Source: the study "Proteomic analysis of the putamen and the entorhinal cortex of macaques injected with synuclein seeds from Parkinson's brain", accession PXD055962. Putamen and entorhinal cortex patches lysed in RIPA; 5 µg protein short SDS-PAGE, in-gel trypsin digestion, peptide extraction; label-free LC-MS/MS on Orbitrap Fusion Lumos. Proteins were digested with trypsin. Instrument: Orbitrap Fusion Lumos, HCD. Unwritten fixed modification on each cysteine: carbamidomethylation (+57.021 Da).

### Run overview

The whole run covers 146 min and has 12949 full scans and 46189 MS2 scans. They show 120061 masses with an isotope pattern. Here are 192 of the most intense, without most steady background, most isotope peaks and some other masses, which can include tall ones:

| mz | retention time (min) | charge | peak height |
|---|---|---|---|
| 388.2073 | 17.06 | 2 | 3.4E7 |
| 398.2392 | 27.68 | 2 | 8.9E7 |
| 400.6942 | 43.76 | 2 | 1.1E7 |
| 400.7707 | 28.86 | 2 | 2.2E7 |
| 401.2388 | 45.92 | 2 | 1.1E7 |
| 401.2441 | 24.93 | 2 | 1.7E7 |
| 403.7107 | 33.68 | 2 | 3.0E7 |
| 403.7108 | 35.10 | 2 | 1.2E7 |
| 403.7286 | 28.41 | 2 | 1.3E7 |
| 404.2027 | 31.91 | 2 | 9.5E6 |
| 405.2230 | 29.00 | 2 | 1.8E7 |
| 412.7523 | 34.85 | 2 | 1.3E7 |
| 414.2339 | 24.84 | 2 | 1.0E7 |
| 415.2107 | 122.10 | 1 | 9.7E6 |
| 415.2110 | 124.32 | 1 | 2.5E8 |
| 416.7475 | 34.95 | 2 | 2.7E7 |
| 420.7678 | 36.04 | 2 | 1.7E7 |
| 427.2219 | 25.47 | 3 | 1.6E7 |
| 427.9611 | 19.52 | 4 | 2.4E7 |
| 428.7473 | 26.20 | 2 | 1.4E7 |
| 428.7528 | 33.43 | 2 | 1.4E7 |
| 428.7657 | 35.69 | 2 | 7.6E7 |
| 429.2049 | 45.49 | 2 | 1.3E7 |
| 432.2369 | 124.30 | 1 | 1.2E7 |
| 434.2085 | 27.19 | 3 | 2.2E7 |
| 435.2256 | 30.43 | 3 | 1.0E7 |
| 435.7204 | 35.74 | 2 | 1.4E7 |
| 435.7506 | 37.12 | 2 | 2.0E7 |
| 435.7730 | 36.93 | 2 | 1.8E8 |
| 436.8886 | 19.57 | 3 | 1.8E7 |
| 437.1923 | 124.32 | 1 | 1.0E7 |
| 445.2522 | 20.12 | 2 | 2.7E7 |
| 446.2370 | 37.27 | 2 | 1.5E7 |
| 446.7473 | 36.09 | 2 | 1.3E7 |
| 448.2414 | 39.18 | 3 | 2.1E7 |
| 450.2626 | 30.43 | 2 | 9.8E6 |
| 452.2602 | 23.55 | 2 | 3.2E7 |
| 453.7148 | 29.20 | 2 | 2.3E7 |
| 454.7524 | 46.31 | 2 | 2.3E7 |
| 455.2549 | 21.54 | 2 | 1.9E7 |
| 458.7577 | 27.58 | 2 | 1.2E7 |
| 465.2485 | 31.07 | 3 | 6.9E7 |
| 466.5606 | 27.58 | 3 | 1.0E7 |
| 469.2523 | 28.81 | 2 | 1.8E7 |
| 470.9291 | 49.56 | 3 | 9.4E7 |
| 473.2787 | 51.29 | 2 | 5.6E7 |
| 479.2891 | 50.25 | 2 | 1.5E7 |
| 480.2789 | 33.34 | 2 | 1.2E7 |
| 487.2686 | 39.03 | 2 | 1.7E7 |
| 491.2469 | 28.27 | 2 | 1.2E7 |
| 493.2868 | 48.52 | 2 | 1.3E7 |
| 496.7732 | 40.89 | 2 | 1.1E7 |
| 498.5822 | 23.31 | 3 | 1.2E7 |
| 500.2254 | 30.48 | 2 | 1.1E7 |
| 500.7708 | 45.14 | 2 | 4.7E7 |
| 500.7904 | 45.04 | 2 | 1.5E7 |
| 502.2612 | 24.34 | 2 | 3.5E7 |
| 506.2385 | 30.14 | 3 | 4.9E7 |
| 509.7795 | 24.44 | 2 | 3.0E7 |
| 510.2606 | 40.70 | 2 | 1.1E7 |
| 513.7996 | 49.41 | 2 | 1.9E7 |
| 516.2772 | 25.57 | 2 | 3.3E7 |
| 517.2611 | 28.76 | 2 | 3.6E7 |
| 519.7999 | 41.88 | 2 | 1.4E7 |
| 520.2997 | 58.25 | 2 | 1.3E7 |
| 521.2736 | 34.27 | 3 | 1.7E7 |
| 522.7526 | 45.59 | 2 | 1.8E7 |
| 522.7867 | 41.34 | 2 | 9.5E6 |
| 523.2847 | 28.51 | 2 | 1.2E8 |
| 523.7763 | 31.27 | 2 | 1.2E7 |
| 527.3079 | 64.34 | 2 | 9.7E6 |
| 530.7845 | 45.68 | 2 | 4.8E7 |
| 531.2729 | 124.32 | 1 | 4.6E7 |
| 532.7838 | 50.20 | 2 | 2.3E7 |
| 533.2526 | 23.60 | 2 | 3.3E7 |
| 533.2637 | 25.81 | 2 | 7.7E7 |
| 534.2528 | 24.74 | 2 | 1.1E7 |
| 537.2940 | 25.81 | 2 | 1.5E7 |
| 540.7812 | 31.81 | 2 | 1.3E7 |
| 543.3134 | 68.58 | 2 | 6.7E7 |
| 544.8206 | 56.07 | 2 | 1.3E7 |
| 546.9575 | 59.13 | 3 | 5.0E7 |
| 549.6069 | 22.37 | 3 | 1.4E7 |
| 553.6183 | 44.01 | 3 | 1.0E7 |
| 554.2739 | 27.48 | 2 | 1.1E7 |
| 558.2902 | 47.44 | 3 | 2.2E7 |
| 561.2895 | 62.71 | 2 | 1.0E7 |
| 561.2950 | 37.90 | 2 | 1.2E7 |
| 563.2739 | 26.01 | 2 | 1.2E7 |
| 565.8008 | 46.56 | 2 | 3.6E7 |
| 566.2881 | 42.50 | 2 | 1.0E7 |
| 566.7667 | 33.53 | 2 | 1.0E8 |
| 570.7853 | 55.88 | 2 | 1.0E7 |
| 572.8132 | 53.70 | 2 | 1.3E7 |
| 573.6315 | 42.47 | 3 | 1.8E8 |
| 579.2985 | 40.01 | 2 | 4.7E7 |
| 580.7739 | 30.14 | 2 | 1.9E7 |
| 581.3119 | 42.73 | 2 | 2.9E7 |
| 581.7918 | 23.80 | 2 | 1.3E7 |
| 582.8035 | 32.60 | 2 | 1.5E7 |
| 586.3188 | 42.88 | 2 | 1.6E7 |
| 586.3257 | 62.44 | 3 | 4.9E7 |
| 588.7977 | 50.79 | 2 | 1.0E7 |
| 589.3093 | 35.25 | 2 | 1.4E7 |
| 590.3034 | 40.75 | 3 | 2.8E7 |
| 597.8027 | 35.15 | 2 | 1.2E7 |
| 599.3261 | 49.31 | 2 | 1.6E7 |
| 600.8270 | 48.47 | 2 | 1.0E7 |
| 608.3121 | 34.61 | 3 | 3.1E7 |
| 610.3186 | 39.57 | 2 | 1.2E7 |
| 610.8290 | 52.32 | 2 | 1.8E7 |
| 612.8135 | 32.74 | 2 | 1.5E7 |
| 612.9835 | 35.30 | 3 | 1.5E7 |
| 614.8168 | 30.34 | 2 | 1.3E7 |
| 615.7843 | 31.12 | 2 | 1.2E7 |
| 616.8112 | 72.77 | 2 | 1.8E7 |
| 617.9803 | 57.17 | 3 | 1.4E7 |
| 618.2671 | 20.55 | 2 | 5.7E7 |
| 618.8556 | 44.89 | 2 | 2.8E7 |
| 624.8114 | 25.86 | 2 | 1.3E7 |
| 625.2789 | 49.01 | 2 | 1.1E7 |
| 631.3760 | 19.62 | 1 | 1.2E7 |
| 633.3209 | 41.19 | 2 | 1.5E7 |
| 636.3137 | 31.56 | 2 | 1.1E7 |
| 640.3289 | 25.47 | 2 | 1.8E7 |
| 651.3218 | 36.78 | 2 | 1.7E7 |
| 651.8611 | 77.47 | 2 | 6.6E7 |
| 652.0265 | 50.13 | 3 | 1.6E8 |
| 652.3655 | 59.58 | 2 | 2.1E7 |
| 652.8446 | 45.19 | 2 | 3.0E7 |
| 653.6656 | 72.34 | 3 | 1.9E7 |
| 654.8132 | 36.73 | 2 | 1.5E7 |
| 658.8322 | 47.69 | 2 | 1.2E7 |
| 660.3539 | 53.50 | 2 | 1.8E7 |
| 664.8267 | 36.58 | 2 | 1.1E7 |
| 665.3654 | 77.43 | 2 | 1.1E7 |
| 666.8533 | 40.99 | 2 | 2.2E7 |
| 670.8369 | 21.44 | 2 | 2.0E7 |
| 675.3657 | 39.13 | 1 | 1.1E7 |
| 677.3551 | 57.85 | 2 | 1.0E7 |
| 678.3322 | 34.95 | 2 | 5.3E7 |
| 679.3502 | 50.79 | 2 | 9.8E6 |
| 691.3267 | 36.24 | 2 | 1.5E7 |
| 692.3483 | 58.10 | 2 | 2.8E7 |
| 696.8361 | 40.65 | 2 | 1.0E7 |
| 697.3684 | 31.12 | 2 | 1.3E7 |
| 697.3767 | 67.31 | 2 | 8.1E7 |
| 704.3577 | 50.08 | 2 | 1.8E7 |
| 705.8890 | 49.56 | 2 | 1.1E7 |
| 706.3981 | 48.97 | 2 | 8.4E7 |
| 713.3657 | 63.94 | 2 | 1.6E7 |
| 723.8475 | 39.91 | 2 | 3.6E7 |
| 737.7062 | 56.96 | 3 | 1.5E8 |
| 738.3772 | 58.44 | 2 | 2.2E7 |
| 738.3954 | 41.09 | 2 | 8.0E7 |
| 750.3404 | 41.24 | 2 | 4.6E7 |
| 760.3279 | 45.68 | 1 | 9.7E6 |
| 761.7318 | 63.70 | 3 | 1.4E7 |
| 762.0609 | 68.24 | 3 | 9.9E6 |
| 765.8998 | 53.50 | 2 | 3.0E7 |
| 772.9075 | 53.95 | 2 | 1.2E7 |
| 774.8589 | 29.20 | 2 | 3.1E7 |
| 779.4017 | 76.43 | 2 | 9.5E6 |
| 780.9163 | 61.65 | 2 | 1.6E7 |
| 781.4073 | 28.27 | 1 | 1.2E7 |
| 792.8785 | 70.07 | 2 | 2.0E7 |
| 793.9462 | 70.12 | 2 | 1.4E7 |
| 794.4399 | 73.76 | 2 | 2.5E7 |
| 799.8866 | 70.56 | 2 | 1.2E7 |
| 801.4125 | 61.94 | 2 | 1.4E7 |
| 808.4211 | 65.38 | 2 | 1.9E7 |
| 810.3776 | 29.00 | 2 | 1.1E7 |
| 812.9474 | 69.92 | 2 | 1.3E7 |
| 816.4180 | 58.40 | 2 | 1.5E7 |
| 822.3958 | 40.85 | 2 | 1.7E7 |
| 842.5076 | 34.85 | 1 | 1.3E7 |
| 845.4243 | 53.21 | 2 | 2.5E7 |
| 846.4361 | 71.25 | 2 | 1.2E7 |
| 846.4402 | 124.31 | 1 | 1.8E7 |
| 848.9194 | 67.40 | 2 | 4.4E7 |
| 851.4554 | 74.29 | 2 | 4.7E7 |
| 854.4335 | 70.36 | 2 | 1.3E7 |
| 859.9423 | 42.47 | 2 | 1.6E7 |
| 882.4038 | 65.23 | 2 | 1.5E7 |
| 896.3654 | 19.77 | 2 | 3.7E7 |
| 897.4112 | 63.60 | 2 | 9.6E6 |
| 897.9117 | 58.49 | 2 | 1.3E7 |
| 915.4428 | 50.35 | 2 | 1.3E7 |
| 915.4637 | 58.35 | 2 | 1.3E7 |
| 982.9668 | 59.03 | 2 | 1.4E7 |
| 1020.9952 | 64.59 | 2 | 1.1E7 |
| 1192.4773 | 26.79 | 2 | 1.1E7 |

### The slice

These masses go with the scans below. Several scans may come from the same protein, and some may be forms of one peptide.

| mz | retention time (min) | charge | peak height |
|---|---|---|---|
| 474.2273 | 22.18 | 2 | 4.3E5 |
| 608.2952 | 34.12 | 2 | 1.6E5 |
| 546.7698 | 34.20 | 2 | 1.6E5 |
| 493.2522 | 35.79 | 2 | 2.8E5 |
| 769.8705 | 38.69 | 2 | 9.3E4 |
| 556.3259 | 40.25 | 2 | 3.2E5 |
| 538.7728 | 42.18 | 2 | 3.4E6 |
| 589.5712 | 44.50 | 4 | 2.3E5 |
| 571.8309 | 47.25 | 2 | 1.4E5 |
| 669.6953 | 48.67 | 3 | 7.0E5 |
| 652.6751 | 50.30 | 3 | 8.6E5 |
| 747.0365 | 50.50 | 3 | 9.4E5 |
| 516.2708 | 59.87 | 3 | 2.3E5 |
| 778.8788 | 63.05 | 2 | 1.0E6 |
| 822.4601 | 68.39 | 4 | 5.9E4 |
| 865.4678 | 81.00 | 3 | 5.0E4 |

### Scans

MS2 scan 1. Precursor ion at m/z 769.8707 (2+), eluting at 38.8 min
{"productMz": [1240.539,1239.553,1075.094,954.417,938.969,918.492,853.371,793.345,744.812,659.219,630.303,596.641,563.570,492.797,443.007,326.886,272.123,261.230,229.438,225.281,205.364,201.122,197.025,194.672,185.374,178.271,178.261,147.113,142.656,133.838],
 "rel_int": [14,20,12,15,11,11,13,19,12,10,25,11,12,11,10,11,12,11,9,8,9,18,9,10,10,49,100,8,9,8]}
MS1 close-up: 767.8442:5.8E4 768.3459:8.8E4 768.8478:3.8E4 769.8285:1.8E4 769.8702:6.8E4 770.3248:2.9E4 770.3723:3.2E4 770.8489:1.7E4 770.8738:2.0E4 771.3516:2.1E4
ID: VTVGDITCTGE[Methyl]GTSK (confidence 0.35); another sequence or form (confidence 0.65)
From: Interferon-inducible double-stranded RNA-dependent protein kinase activator A (PRKRA, A0A096NQ26, Papio anubis), if the peptide is right
Annotation: 1239.553 y12; 201.122 b2; 954.417 y9; 853.371 y8; 147.113 y1

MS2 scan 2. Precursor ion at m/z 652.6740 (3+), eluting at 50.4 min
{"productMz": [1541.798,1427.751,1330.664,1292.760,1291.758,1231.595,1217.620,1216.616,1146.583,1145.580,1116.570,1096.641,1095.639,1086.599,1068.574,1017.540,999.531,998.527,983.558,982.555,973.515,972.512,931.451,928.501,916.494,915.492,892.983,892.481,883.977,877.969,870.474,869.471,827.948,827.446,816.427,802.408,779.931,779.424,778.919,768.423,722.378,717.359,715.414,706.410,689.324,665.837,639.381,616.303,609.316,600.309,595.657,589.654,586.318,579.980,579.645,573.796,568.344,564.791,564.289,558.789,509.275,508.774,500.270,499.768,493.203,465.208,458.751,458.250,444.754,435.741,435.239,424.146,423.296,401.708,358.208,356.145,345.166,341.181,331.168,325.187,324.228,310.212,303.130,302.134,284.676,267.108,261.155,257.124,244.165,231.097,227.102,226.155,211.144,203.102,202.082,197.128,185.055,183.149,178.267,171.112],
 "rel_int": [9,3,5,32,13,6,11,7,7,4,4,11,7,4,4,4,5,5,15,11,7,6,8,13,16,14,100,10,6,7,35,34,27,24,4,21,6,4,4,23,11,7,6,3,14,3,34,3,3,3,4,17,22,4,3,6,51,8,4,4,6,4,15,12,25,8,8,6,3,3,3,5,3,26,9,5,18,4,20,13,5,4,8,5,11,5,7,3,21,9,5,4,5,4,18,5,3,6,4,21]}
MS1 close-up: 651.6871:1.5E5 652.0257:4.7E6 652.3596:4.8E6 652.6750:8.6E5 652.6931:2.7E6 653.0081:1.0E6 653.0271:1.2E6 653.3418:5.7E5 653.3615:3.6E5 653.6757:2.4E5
ID: SNTPILVDGKDVMPEVNK (confidence 0.99)
From: Glucose-6-phosphate isomerase (GPI, A0A2I3NEH6, Papio anubis)
Annotation: 827.948 y15++ isotope; 827.446 y15++; 586.318 y5; 202.082 b2; 722.378 y13++; 931.451 y8; 303.130 b3; 717.359 y6; 877.969 y16++; 261.155 y2; 1231.595 y11; 779.931 y14++ 2nd isotope; 1330.664 y12; 779.424 y14++ isotope; 1116.570 y10; 558.789 y10++; 778.919 y14++; 816.427 y7; 616.303 y11++; 185.055 b2-NH3; 665.837 y12++
Probably mixed in: VAPEEHPVLLTEAPLNPK (3+), giving 171.112 b2; 244.165 y2; 358.208 y3; 568.344 y5; 639.381 y6; 768.423 y7; 869.471 y8; 972.512 b9; 982.555 y9; 1095.639 y10; 1291.758 y12

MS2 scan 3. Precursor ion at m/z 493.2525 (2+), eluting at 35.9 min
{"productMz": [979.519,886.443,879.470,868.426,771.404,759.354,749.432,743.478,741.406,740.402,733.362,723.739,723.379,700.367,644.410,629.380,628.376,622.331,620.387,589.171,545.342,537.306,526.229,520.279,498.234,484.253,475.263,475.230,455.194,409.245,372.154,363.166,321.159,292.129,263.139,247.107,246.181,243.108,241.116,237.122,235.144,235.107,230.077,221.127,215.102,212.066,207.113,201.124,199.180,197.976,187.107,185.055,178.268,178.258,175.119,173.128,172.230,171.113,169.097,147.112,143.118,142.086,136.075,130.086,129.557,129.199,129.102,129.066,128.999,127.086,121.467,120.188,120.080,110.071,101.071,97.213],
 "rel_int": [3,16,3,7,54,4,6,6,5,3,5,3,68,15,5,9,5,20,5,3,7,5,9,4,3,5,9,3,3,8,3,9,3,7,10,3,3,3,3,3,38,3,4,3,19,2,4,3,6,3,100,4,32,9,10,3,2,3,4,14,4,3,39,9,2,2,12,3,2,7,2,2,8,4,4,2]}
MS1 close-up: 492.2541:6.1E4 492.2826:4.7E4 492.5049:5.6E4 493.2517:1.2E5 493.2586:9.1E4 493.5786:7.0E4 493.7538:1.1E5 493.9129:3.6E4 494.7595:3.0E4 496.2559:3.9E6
ID: DVAYQYVK (confidence 0.98)
From: Single-stranded DNA-binding protein (SSBP1, A0A096MTD7, Papio anubis)
Annotation: 187.107 a2; 771.404 y6; 136.075 Imm-Y; 215.102 b2; 700.367 y5; 147.112 y1; 129.102 y1-H2O; 363.166 int(AYQ); 526.229 int(AYQY); 130.086 y1-NH3; 409.245 y3; 484.253 prec-H2O++; 537.306 y4; 101.071 Imm-Q; 520.279 y4-NH3; 246.181 y2; 455.194 int(YQY)
Probably mixed in: VYTFNSVR (2+), giving 175.119 y1; 263.139 b2; 475.263 y4; 622.331 y5; 723.379 y6; 886.443 y7

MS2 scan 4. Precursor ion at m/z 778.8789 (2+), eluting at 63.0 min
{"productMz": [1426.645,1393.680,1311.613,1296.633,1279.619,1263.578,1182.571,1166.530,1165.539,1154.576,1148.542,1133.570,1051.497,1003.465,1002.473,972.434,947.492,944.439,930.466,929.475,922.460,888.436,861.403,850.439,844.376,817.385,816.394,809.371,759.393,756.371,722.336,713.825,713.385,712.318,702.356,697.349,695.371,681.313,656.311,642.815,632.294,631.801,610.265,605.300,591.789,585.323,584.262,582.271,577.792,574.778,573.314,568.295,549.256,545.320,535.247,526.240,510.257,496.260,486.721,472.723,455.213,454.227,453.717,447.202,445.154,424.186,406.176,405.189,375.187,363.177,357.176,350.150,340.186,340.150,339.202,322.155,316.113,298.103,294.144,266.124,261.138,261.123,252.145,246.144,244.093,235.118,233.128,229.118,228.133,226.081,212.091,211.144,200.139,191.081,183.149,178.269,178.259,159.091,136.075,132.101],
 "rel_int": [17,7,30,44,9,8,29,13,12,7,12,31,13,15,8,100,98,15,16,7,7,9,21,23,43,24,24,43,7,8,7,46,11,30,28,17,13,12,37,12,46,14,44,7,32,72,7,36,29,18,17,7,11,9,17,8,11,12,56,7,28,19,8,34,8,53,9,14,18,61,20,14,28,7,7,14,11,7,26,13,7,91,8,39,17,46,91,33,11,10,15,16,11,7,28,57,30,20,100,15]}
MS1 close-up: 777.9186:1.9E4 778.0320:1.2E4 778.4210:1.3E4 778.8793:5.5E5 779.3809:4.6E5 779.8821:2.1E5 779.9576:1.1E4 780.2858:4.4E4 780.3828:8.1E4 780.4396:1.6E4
ID: YPYWPHQPIENL (confidence 0.99)
From: ATP synthase peripheral stalk subunit d, mitochondrial (A0A096NEG4, Papio anubis)
Annotation: 972.434 b7; 136.075 Imm-Y; 947.492 y8; 261.123 b2; 233.128 a2; 585.323 y5; 363.177 int(PHQ); 486.721 b7++; 424.186 b3; 235.118 int(PH); 610.265 b4; 1296.633 y10; 844.376 b6; 809.371 int(PYWPHQ); 246.144 y2; 656.311 b10++; 582.271 a4; 447.202 int(PYW); 229.118 y2-NH3; 591.789 b9++; 1133.570 y9; 1311.613 b10; 1182.571 b9; 340.186 int(PIE); 702.356 int(PHQPIE); 183.149 int(PI-CO); 850.439 y7; 357.176 y3-H2O; 159.091 Imm-W; 454.227 int(PIEN); 375.187 y3; 244.093 int(EN); 535.247 b8++; 697.349 y11++; 573.314 int(PHQPI); 930.466 y8-NH3; 211.144 int(PI); 132.101 y1; 944.439 a7; 322.155 int(YW-CO); 350.150 int(YW); 695.371 y6-H2O; 266.124 int(HQ); 681.313 int(PYWPH); 1165.539 b9-NH3; 549.256 int(WPHQ); 713.385 y6; 228.133 y2-H2O; 226.081 int(EN-H2O); 406.176 b3-H2O; 1279.619 y10-NH3; 526.240 b8-H2O++; 339.202 int(QPI); 584.262 int(YWPH); 568.295 y5-NH3; 1393.680 y11; 929.475 y8-H2O; 1154.576 a9

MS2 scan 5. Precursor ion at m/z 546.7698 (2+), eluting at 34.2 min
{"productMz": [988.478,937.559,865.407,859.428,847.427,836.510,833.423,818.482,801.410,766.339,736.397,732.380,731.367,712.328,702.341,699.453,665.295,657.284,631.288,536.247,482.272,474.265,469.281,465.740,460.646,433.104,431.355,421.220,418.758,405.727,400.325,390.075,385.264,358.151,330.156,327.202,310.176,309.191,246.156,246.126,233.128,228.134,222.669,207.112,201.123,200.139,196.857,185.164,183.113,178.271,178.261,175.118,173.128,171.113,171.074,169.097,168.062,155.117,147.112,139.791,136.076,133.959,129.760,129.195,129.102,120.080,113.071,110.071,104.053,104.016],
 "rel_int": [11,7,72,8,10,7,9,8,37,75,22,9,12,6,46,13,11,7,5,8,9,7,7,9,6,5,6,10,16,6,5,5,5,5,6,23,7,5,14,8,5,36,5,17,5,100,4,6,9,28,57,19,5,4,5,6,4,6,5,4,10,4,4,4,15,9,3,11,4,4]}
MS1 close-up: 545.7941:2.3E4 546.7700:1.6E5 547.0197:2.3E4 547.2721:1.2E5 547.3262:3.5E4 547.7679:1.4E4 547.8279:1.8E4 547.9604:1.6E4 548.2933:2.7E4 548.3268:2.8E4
ID: NLVTEDVM[Oxidation]R (confidence 0.99)
From: Glucose-6-phosphate isomerase (GPI, A0A2I3NEH6, Papio anubis)
Annotation: 200.139 a2; 766.339 y6; 865.407 y7; 702.341 y6-CH4SO; 801.410 y7-CH4SO; 228.134 b2; 327.202 b3; 175.118 y1; 665.295 y5; 421.220 y3; 536.247 y4; 310.176 b3-NH3; 309.191 b3-H2O; 104.053 Imm-M

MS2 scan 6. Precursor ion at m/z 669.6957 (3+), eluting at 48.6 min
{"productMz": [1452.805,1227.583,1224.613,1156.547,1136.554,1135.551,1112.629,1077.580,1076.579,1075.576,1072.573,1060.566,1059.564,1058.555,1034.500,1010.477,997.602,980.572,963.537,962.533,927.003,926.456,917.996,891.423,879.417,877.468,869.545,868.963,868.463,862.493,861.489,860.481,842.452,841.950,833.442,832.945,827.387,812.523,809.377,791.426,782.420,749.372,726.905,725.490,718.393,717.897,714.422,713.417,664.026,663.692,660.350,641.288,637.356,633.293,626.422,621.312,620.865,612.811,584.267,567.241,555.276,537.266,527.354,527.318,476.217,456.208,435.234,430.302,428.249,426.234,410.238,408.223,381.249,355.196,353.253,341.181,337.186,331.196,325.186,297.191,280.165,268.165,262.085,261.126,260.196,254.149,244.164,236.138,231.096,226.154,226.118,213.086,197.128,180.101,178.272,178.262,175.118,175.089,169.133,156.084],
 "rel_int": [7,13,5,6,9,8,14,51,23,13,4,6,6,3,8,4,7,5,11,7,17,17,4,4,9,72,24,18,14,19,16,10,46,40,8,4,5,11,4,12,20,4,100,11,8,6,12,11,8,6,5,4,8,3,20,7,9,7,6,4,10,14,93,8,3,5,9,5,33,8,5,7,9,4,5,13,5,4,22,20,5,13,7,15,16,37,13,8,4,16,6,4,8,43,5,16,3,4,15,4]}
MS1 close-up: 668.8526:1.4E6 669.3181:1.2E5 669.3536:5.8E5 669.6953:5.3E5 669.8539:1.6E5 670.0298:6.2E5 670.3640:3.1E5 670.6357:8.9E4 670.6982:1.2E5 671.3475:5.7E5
ID: GPVATEPDKDQGSVVPGLLK (confidence 0.99)
From: Microtubule associated protein 6 (MAP6, A0A8I5NZJ8, Papio anubis)
Annotation: 726.905 y14++; 527.354 y5; 877.468 y17++; 842.452 y16++ isotope; 841.950 y16++; 254.149 b3; 869.545 y9; 325.186 b4; 782.420 y15-H2O++; 626.422 y6; 297.191 a4; 868.963 y17-NH3++; 927.003 y18++; 226.154 a3; 260.196 y2; 169.133 int(PV-CO); 537.266 b6-H2O; 868.463 y17-H2O++; 1112.629 y11; 341.181 int(PDK); 268.165 int(PVA); 791.426 y15++; 812.523 y8; 725.490 y7; 555.276 b6; 620.865 y12++; 381.249 int(PGLL); 664.026 prec-NH3+++; 833.442 y16-NH3++; 426.234 b5; 718.393 y14-NH3++; 197.128 int(PV); 236.138 b3-H2O; 997.602 y10; 1452.805 y14; 408.223 b5-H2O; 584.267 int(PDKDQ); 663.692 prec-H2O+++; 717.897 y14-H2O++; 456.208 int(PDKD); 980.572 y10-NH3; 430.302 y4; 1010.477 b10; 917.996 y18-H2O++; 832.945 y16-H2O++; 213.086 int(PD); 641.288 int(PDKDQG); 231.096 int(TE)
Probably mixed in: AMTGVEQWPYR (2+), giving 175.118 y1; 435.234 y3; 621.312 y4; 749.372 y5; 1034.500 y8; 1135.551 y9

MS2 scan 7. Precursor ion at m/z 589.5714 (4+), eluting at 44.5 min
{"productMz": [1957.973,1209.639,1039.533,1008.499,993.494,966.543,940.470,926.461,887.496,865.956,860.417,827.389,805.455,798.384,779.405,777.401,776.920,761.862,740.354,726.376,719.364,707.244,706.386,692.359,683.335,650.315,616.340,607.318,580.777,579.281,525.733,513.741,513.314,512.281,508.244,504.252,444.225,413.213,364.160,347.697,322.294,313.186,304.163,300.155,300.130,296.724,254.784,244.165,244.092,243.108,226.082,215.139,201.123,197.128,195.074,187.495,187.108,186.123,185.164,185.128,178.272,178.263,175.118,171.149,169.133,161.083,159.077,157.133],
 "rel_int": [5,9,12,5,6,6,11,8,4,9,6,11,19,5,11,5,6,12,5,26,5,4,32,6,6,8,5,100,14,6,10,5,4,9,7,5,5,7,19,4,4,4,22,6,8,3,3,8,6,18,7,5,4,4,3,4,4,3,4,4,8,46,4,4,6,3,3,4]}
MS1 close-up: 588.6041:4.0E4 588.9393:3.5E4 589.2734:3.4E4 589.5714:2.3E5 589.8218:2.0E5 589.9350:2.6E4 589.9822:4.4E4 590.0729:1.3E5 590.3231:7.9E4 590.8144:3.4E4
ID: NQGLVISGPVKDQDVVVPEHPK (confidence 0.90)
From: Microtubule associated protein 6 (MAP6, A0A8I5NZJ8, Papio anubis)
Annotation: 607.318 y5; 706.386 y6; 726.376 b14++; 304.163 y5++; 805.455 y7; 364.160 int(PEH); 243.108 b2; 865.956 y16++; 512.281 b5; 300.130 b3; 244.165 y2; 413.213 b4; 226.082 b2-NH3; 244.092 int(DQ); 683.335 int(PVKDQD); 169.133 int(PV-CO); 887.496 y8-NH3; 197.128 int(PV); 201.123 int(IS)

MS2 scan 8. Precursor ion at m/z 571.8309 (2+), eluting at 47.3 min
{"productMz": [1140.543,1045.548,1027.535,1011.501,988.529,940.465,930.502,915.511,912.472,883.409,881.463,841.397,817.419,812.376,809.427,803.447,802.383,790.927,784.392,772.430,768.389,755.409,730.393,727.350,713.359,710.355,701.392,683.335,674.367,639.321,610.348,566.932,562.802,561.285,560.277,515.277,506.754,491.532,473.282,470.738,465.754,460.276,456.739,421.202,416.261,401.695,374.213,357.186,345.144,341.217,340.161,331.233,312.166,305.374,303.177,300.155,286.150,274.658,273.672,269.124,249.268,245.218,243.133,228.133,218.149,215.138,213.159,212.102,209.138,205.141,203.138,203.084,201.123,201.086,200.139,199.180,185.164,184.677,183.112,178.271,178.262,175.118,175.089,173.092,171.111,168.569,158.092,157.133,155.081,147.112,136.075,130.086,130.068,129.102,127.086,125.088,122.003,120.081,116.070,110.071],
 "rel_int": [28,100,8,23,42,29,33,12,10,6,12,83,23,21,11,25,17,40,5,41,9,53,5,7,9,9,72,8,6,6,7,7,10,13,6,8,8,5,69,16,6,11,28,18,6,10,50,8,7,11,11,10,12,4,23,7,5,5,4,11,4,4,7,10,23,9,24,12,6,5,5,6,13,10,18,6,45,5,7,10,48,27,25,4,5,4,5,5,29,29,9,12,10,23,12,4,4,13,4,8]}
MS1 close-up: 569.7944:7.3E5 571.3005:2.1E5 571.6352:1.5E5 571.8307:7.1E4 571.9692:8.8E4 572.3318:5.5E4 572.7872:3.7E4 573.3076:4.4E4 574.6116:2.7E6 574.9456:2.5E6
ID: IVISDFHLAK (confidence 0.85); another sequence or form (confidence 0.15)
From: CaM kinase-like vesicle-associated protein (CAMKV, A0A096NBQ4, Papio anubis)
Annotation: 185.164 a2; 930.502 y8; 147.112 y1; 213.159 b2; 817.419 y7; 129.102 y1-H2O; 218.149 y2; 200.139 y2-H2O; 120.081 Imm-F; 201.123 y2-NH3; 130.086 y1-NH3; 331.233 y3; 713.359 y6-NH3; 357.186 y6-NH3++; 110.071 Imm-H; 465.754 y8++; 730.393 y6
Probably mixed in: MAGVRPDNVAEVVAGAR (3+), giving 175.118 y1; 203.084 b2; 303.177 y3; 374.213 y4; 473.282 y5; 515.277 b5; 701.392 y7; 727.350 b7; 772.430 y8; 841.397 b8; 940.465 b9; 1011.501 b10; 1140.543 b11

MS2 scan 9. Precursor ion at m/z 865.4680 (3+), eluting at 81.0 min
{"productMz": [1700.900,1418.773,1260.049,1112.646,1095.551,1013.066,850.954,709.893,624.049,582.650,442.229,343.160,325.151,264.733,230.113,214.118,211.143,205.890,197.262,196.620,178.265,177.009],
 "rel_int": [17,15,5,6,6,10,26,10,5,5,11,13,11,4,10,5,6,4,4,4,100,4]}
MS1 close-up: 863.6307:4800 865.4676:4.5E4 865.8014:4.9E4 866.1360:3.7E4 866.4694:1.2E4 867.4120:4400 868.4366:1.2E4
ID: [Acetyl]-ATQVEPLLPGGAPLLQAEEHGGLVR (confidence 0.60); another sequence or form (confidence 0.40)
From: La ribonucleoprotein 1, translational regulator (LARP1, A0A8I5MUG6, Papio anubis), if the peptide is right
Annotation: 850.954 y17++; 1700.900 y17; 1418.773 y13; 343.160 b3; 442.229 b4; 325.151 b3-H2O; 709.893 y13++; 1095.551 y10

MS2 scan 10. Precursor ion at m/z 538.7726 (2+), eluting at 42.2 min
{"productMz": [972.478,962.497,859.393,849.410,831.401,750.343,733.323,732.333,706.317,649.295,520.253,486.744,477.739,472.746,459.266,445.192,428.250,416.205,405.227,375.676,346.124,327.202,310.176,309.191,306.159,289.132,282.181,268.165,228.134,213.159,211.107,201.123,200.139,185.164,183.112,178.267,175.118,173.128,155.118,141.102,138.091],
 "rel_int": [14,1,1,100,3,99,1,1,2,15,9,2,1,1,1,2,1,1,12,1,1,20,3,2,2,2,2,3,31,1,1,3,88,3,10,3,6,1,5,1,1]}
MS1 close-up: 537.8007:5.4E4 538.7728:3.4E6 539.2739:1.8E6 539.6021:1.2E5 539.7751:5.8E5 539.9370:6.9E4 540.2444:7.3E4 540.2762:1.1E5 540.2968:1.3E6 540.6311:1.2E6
Against scan 5, this peptide measures about 15.99 Da lighter. Shared peaks include that scan's b2, b3 and y1. Moved by the same mass: scan 5's y3 to 405.227, y4 to 520.253, y5 to 649.295, y6 to 750.343, y7 to 849.410.
ID: NLVTEDVMR (confidence 0.99)
From: Glucose-6-phosphate isomerase (GPI, A0A2I3NEH6, Papio anubis)
Annotation: 849.410 y7; 750.343 y6; 200.139 a2; 228.134 b2; 327.202 b3; 649.295 y5; 405.227 y3; 183.112 int(VT-H2O); 520.253 y4; 175.118 y1; 831.401 y7-H2O; 185.164 int(LV-CO); 310.176 b3-NH3; 201.123 int(VT); 289.132 y2-NH3; 309.191 b3-H2O; 306.159 y2; 445.192 int(VTED); 732.333 y6-H2O; 733.323 y6-NH3; 472.746 y8-H2O++; 213.159 int(LV); 416.205 y7-H2O++; 346.124 int(TED); 173.128 int(VT-CO); 962.497 y8; 211.107 b2-NH3; 428.250 b4; 375.676 y6++

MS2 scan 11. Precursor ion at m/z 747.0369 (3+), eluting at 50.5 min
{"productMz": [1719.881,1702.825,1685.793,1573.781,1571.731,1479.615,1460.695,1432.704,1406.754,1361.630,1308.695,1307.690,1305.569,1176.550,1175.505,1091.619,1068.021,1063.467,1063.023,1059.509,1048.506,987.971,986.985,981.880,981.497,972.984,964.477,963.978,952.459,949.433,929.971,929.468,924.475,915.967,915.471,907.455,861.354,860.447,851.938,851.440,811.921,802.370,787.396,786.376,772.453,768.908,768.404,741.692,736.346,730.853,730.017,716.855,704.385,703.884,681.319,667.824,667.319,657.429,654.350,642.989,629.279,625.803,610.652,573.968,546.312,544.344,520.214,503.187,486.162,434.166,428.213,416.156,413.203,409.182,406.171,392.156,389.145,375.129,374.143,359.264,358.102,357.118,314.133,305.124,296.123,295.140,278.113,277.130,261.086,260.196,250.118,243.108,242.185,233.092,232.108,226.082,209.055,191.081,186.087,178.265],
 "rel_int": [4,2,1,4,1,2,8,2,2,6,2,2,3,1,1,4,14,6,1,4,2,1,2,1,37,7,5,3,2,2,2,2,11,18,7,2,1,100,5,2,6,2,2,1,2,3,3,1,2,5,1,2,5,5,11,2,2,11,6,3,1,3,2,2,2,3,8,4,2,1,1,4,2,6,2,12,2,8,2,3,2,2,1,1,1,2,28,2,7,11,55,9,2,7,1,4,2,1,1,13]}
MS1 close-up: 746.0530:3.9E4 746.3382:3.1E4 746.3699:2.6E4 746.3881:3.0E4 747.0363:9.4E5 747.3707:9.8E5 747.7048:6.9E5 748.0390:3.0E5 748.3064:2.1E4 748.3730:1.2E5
ID: NYNQPSEVTDRYDLGQVIK (confidence 0.99)
From: CaM kinase-like vesicle-associated protein (CAMKV, A0A096NBQ4, Papio anubis)
Annotation: 860.447 y15++; 250.118 a2; 981.497 y17++; 278.113 b2; 915.967 y16-NH3++; 392.156 b3; 657.429 y6; 924.475 y16++; 260.196 y2; 243.108 int(NQ); 375.129 b3-NH3; 520.214 b4; 972.984 y17-NH3++; 261.086 b2-NH3; 915.471 y16-H2O++; 654.350 y11++; 811.921 y14++; 704.385 y12++ isotope; 703.884 y12++; 851.938 y15-NH3++; 503.187 b4-NH3; 1719.881 y15; 1091.619 y9; 359.264 y3; 544.344 y5; 768.908 y13++ isotope; 768.404 y13++; 851.440 y15-H2O++; 1406.754 y12; 1308.695 y11 isotope; 546.312 y9++; 406.171 int(YNQ); 772.453 y7; 242.185 y2-H2O; 413.203 int(PSEV); 1307.690 y11; 374.143 b3-H2O; 629.279 int(PSEVTD); 1063.023 y18++; 296.123 int(PSE-H2O); 186.087 int(GQ); 314.133 int(PSE)

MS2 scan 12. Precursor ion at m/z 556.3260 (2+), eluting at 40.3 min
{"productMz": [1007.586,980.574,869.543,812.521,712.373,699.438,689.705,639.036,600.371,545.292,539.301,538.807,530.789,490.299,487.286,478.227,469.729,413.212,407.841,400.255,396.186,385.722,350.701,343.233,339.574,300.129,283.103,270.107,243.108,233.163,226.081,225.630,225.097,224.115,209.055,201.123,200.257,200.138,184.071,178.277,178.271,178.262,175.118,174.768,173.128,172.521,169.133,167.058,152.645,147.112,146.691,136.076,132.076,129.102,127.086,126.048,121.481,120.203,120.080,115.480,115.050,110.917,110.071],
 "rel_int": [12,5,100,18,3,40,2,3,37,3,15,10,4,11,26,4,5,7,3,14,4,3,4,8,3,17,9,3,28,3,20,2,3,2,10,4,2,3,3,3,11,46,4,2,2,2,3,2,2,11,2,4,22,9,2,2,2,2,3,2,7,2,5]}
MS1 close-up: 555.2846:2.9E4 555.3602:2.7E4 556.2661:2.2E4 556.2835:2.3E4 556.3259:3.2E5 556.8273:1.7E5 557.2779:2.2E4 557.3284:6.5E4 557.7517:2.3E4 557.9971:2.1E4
Relative to scan 7, this peptide measures about 1243.62 Da lighter. Shared peaks include scan 7's b2, b3 and b4.
ID: NQGLVISGPVK (confidence 0.99)
From: Microtubule associated protein 6 (MAP6, A0A8I5NZJ8, Papio anubis)
Annotation: 869.543 y9; 699.438 y7; 600.371 y6; 243.108 b2; 487.286 y5; 226.081 b2-NH3; 812.521 y8; 300.129 b3; 400.255 y4; 147.112 y1; 490.299 y10-H2O++; 283.103 b3-NH3; 129.102 y1-H2O; 343.233 y3; 413.212 b4; 980.574 y10-NH3; 201.123 int(IS); 396.186 b4-NH3; 225.097 b2-H2O; 173.128 int(IS-CO)

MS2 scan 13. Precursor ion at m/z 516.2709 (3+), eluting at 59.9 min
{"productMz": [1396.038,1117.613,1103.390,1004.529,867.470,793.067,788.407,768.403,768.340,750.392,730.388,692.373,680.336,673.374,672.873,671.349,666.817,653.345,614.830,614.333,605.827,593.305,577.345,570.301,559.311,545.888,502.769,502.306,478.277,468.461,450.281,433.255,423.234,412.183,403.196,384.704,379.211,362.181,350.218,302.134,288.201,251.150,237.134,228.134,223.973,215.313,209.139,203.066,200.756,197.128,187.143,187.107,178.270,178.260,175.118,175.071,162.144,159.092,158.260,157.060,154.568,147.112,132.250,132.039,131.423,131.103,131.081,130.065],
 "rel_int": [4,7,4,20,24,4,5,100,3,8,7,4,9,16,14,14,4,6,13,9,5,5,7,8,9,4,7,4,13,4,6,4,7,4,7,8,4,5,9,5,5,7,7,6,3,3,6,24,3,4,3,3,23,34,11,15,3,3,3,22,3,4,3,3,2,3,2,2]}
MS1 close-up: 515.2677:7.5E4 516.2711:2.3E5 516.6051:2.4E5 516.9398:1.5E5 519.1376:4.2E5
ID: SDVQIHVPTFTFR (confidence 0.99)
From: Interferon-inducible double-stranded RNA-dependent protein kinase activator A (PRKRA, A0A096NQ26, Papio anubis)
Annotation: 768.403 y6; 203.066 b2; 867.470 y7; 1004.529 y8; 673.374 y11++ isotope; 175.071 a2; 671.349 y5; 672.873 y11++; 614.830 y10-NH3++; 478.277 int(VQIH); 175.118 y1; 680.336 b6; 559.311 y9++; 350.218 int(IHV); 614.333 y10-H2O++; 384.704 y6++; 750.392 y6-H2O; 570.301 y4; 730.388 y12++; 251.150 int(IH); 1117.613 y9; 423.234 y3; 502.769 y8++; 237.134 int(HV); 228.134 int(VQ); 653.345 y5-H2O; 209.139 int(HV-CO); 302.134 b3; 379.211 int(QIH); 412.183 b4-H2O; 197.128 int(VP)

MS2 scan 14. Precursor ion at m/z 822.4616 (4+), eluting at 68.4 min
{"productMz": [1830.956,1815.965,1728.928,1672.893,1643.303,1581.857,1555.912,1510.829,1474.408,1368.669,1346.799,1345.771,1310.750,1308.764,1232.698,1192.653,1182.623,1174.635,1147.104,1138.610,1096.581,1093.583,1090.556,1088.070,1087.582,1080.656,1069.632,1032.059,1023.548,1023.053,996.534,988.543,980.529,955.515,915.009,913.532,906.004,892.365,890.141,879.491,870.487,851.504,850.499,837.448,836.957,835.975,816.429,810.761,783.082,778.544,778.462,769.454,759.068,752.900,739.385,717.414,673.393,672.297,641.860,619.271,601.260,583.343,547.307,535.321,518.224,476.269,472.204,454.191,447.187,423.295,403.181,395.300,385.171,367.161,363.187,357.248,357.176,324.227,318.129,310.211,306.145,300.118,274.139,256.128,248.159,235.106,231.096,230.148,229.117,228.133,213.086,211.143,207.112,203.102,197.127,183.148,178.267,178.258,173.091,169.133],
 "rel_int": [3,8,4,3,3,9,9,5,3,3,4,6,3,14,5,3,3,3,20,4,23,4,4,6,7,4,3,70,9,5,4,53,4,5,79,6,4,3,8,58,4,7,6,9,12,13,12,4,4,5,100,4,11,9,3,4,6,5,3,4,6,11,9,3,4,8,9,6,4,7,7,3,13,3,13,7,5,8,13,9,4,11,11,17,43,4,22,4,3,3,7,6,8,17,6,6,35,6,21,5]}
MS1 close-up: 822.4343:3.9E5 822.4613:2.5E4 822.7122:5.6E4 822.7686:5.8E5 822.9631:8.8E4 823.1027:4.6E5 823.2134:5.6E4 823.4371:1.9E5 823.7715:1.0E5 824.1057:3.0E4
ID: VPIIPVPLKDQDSLVPAPAKDQDPAVPEPLK (confidence 0.90)
From: Microtubule associated protein 6 (MAP6, A0A8I5NZJ8, Papio anubis)
Annotation: 583.343 y5; 310.211 b3; 752.900 y14++; 890.141 y25+++; 357.248 y3; 423.295 b4; 197.127 b2; 850.499 y8; 955.515 y27+++; 169.133 a2; 1093.583 y10; 1672.893 y16; 395.300 a4
Probably mixed in: TATESFASDPILYRPVAVALDTK (3+), giving 173.091 b2; 248.159 y2; 274.139 b3; 363.187 y3; 403.181 b4; 476.269 y4; 547.307 y5; 717.414 y7; 913.532 y9; 1069.632 y10; 1232.698 y11; 1345.771 y12; 1555.912 y14

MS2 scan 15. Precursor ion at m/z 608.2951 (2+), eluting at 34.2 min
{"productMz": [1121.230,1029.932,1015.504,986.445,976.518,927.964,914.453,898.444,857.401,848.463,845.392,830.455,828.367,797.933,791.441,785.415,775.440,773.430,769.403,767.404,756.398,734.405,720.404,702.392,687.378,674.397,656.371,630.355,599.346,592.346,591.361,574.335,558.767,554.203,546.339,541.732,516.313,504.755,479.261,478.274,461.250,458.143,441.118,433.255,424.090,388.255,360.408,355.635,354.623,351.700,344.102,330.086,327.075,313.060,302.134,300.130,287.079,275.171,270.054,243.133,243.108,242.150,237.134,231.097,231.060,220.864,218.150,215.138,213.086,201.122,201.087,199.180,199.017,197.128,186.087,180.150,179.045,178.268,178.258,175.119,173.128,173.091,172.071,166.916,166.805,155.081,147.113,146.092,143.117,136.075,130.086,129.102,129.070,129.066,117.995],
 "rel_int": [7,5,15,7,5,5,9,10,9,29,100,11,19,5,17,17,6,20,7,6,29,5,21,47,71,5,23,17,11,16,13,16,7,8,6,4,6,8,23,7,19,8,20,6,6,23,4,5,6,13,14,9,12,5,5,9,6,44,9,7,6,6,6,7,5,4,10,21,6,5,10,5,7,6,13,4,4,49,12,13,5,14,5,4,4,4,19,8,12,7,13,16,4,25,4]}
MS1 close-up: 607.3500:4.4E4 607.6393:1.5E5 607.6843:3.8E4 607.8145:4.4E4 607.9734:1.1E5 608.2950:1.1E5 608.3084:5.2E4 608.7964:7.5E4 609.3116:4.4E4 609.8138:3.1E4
ID: AETEEGPDVLR (confidence 0.90)
From: Protein transport protein SEC23 (SEC23A, A0A096NUP0, Papio anubis)
Annotation: 656.371 y6; 785.415 y7; 1015.504 y9; 173.091 a2; 175.119 y1; 599.346 y5; 201.087 b2; 914.453 y8; 767.404 y7-H2O; 302.134 b3
Probably mixed in: EIVHIQAGQCGNQIGAK (3+), giving 147.113 y1; 218.150 y2; 243.133 b2; 275.171 y3; 388.255 y4; 479.261 b4; 516.313 y5; 592.346 b5; 630.355 y6; 687.378 y7; 720.404 b6; 791.441 b7; 848.463 b8; 976.518 b9

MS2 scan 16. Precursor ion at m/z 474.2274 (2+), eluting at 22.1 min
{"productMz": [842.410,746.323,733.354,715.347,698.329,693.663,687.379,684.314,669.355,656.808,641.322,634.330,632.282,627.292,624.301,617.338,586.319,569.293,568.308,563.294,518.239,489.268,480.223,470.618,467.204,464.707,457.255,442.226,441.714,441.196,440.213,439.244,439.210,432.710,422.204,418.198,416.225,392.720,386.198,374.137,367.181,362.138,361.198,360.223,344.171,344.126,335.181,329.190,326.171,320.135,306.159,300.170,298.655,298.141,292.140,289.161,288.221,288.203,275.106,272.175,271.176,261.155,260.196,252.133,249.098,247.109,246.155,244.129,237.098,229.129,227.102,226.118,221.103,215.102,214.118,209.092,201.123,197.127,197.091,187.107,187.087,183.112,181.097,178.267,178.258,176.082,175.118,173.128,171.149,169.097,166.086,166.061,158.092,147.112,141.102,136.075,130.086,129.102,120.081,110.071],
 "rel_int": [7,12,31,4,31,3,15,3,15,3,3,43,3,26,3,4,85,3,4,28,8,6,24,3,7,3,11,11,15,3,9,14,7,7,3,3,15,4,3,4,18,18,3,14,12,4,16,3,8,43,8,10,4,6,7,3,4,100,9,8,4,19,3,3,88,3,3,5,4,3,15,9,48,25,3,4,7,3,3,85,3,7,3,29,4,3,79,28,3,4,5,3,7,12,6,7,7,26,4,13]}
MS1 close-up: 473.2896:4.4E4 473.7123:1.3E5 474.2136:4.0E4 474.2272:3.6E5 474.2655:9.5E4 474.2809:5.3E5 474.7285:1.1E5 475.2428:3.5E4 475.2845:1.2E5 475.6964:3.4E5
ID: DVM[Oxidation]PEVNK (confidence 0.99)
From: Glucose-6-phosphate isomerase (GPI, A0A2I3NEH6, Papio anubis)
Annotation: 187.107 a2; 586.319 y5; 733.354 y6; 129.102 y1-H2O; 215.102 b2; 261.155 y2; 367.181 y6++; 362.138 b3; 335.181 y6-CH4SO++; 669.355 y6-CH4SO; 360.223 y3; 147.112 y1; 442.226 prec-CH4SO++; 440.213 int(PEVN); 326.171 int(PEV); 130.086 y1-NH3; 298.141 b3-CH4SO; 489.268 y4; 244.129 y2-NH3; 374.137 int(M[Oxidation]PE); 715.347 y6-H2O; 568.308 y5-H2O; 344.126 b3-H2O; 569.293 y5-NH3; 197.091 b2-H2O

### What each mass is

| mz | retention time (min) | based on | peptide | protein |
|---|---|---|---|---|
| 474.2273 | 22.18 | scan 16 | DVM[Oxidation]PEVNK | GPI |
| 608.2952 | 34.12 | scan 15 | AETEEGPDVLR | SEC23A |
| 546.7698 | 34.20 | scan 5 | NLVTEDVM[Oxidation]R | GPI |
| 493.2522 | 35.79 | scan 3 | DVAYQYVK | SSBP1 |
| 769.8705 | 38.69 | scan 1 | VTVGDITCTGE[Methyl]GTSK (only a guess) | PRKRA, if the peptide is right |
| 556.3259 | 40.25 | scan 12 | NQGLVISGPVK | MAP6 |
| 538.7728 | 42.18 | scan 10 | NLVTEDVMR | GPI |
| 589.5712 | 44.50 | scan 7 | NQGLVISGPVKDQDVVVPEHPK | MAP6 |
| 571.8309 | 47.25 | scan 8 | IVISDFHLAK | CAMKV |
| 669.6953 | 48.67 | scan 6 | GPVATEPDKDQGSVVPGLLK | MAP6 |
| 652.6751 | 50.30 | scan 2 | SNTPILVDGKDVMPEVNK | GPI |
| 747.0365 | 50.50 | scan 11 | NYNQPSEVTDRYDLGQVIK | CAMKV |
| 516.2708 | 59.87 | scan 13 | SDVQIHVPTFTFR | PRKRA |
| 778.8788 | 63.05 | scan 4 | YPYWPHQPIENL | ATP synthase peripheral stalk subunit d, mitochondrial (A0A096NEG4) |
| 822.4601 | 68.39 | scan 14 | VPIIPVPLKDQDSLVPAPAKDQDPAVPEPLK | MAP6 |
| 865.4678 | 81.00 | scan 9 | [Acetyl]-ATQVEPLLPGGAPLLQAEEHGGLVR (uncertain) | LARP1, if the peptide is right |

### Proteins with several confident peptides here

- Scans 2, 5, 10 and 16: 3 peptides of Glucose-6-phosphate isomerase (GPI, A0A2I3NEH6, Papio anubis). These scans cover residues 97-105 and 146-163 of its 597 residues.
- Scans 6, 7, 12 and 14: 4 peptides of Microtubule associated protein 6 (MAP6, A0A8I5NZJ8, Papio anubis). These scans cover residues 454-473, 650-671 and 729-759 of its 792 residues.
- Scans 8 and 11: 2 peptides of CaM kinase-like vesicle-associated protein (CAMKV, A0A096NBQ4, Papio anubis). These scans cover residues 13-31 and 162-171 of its 470 residues.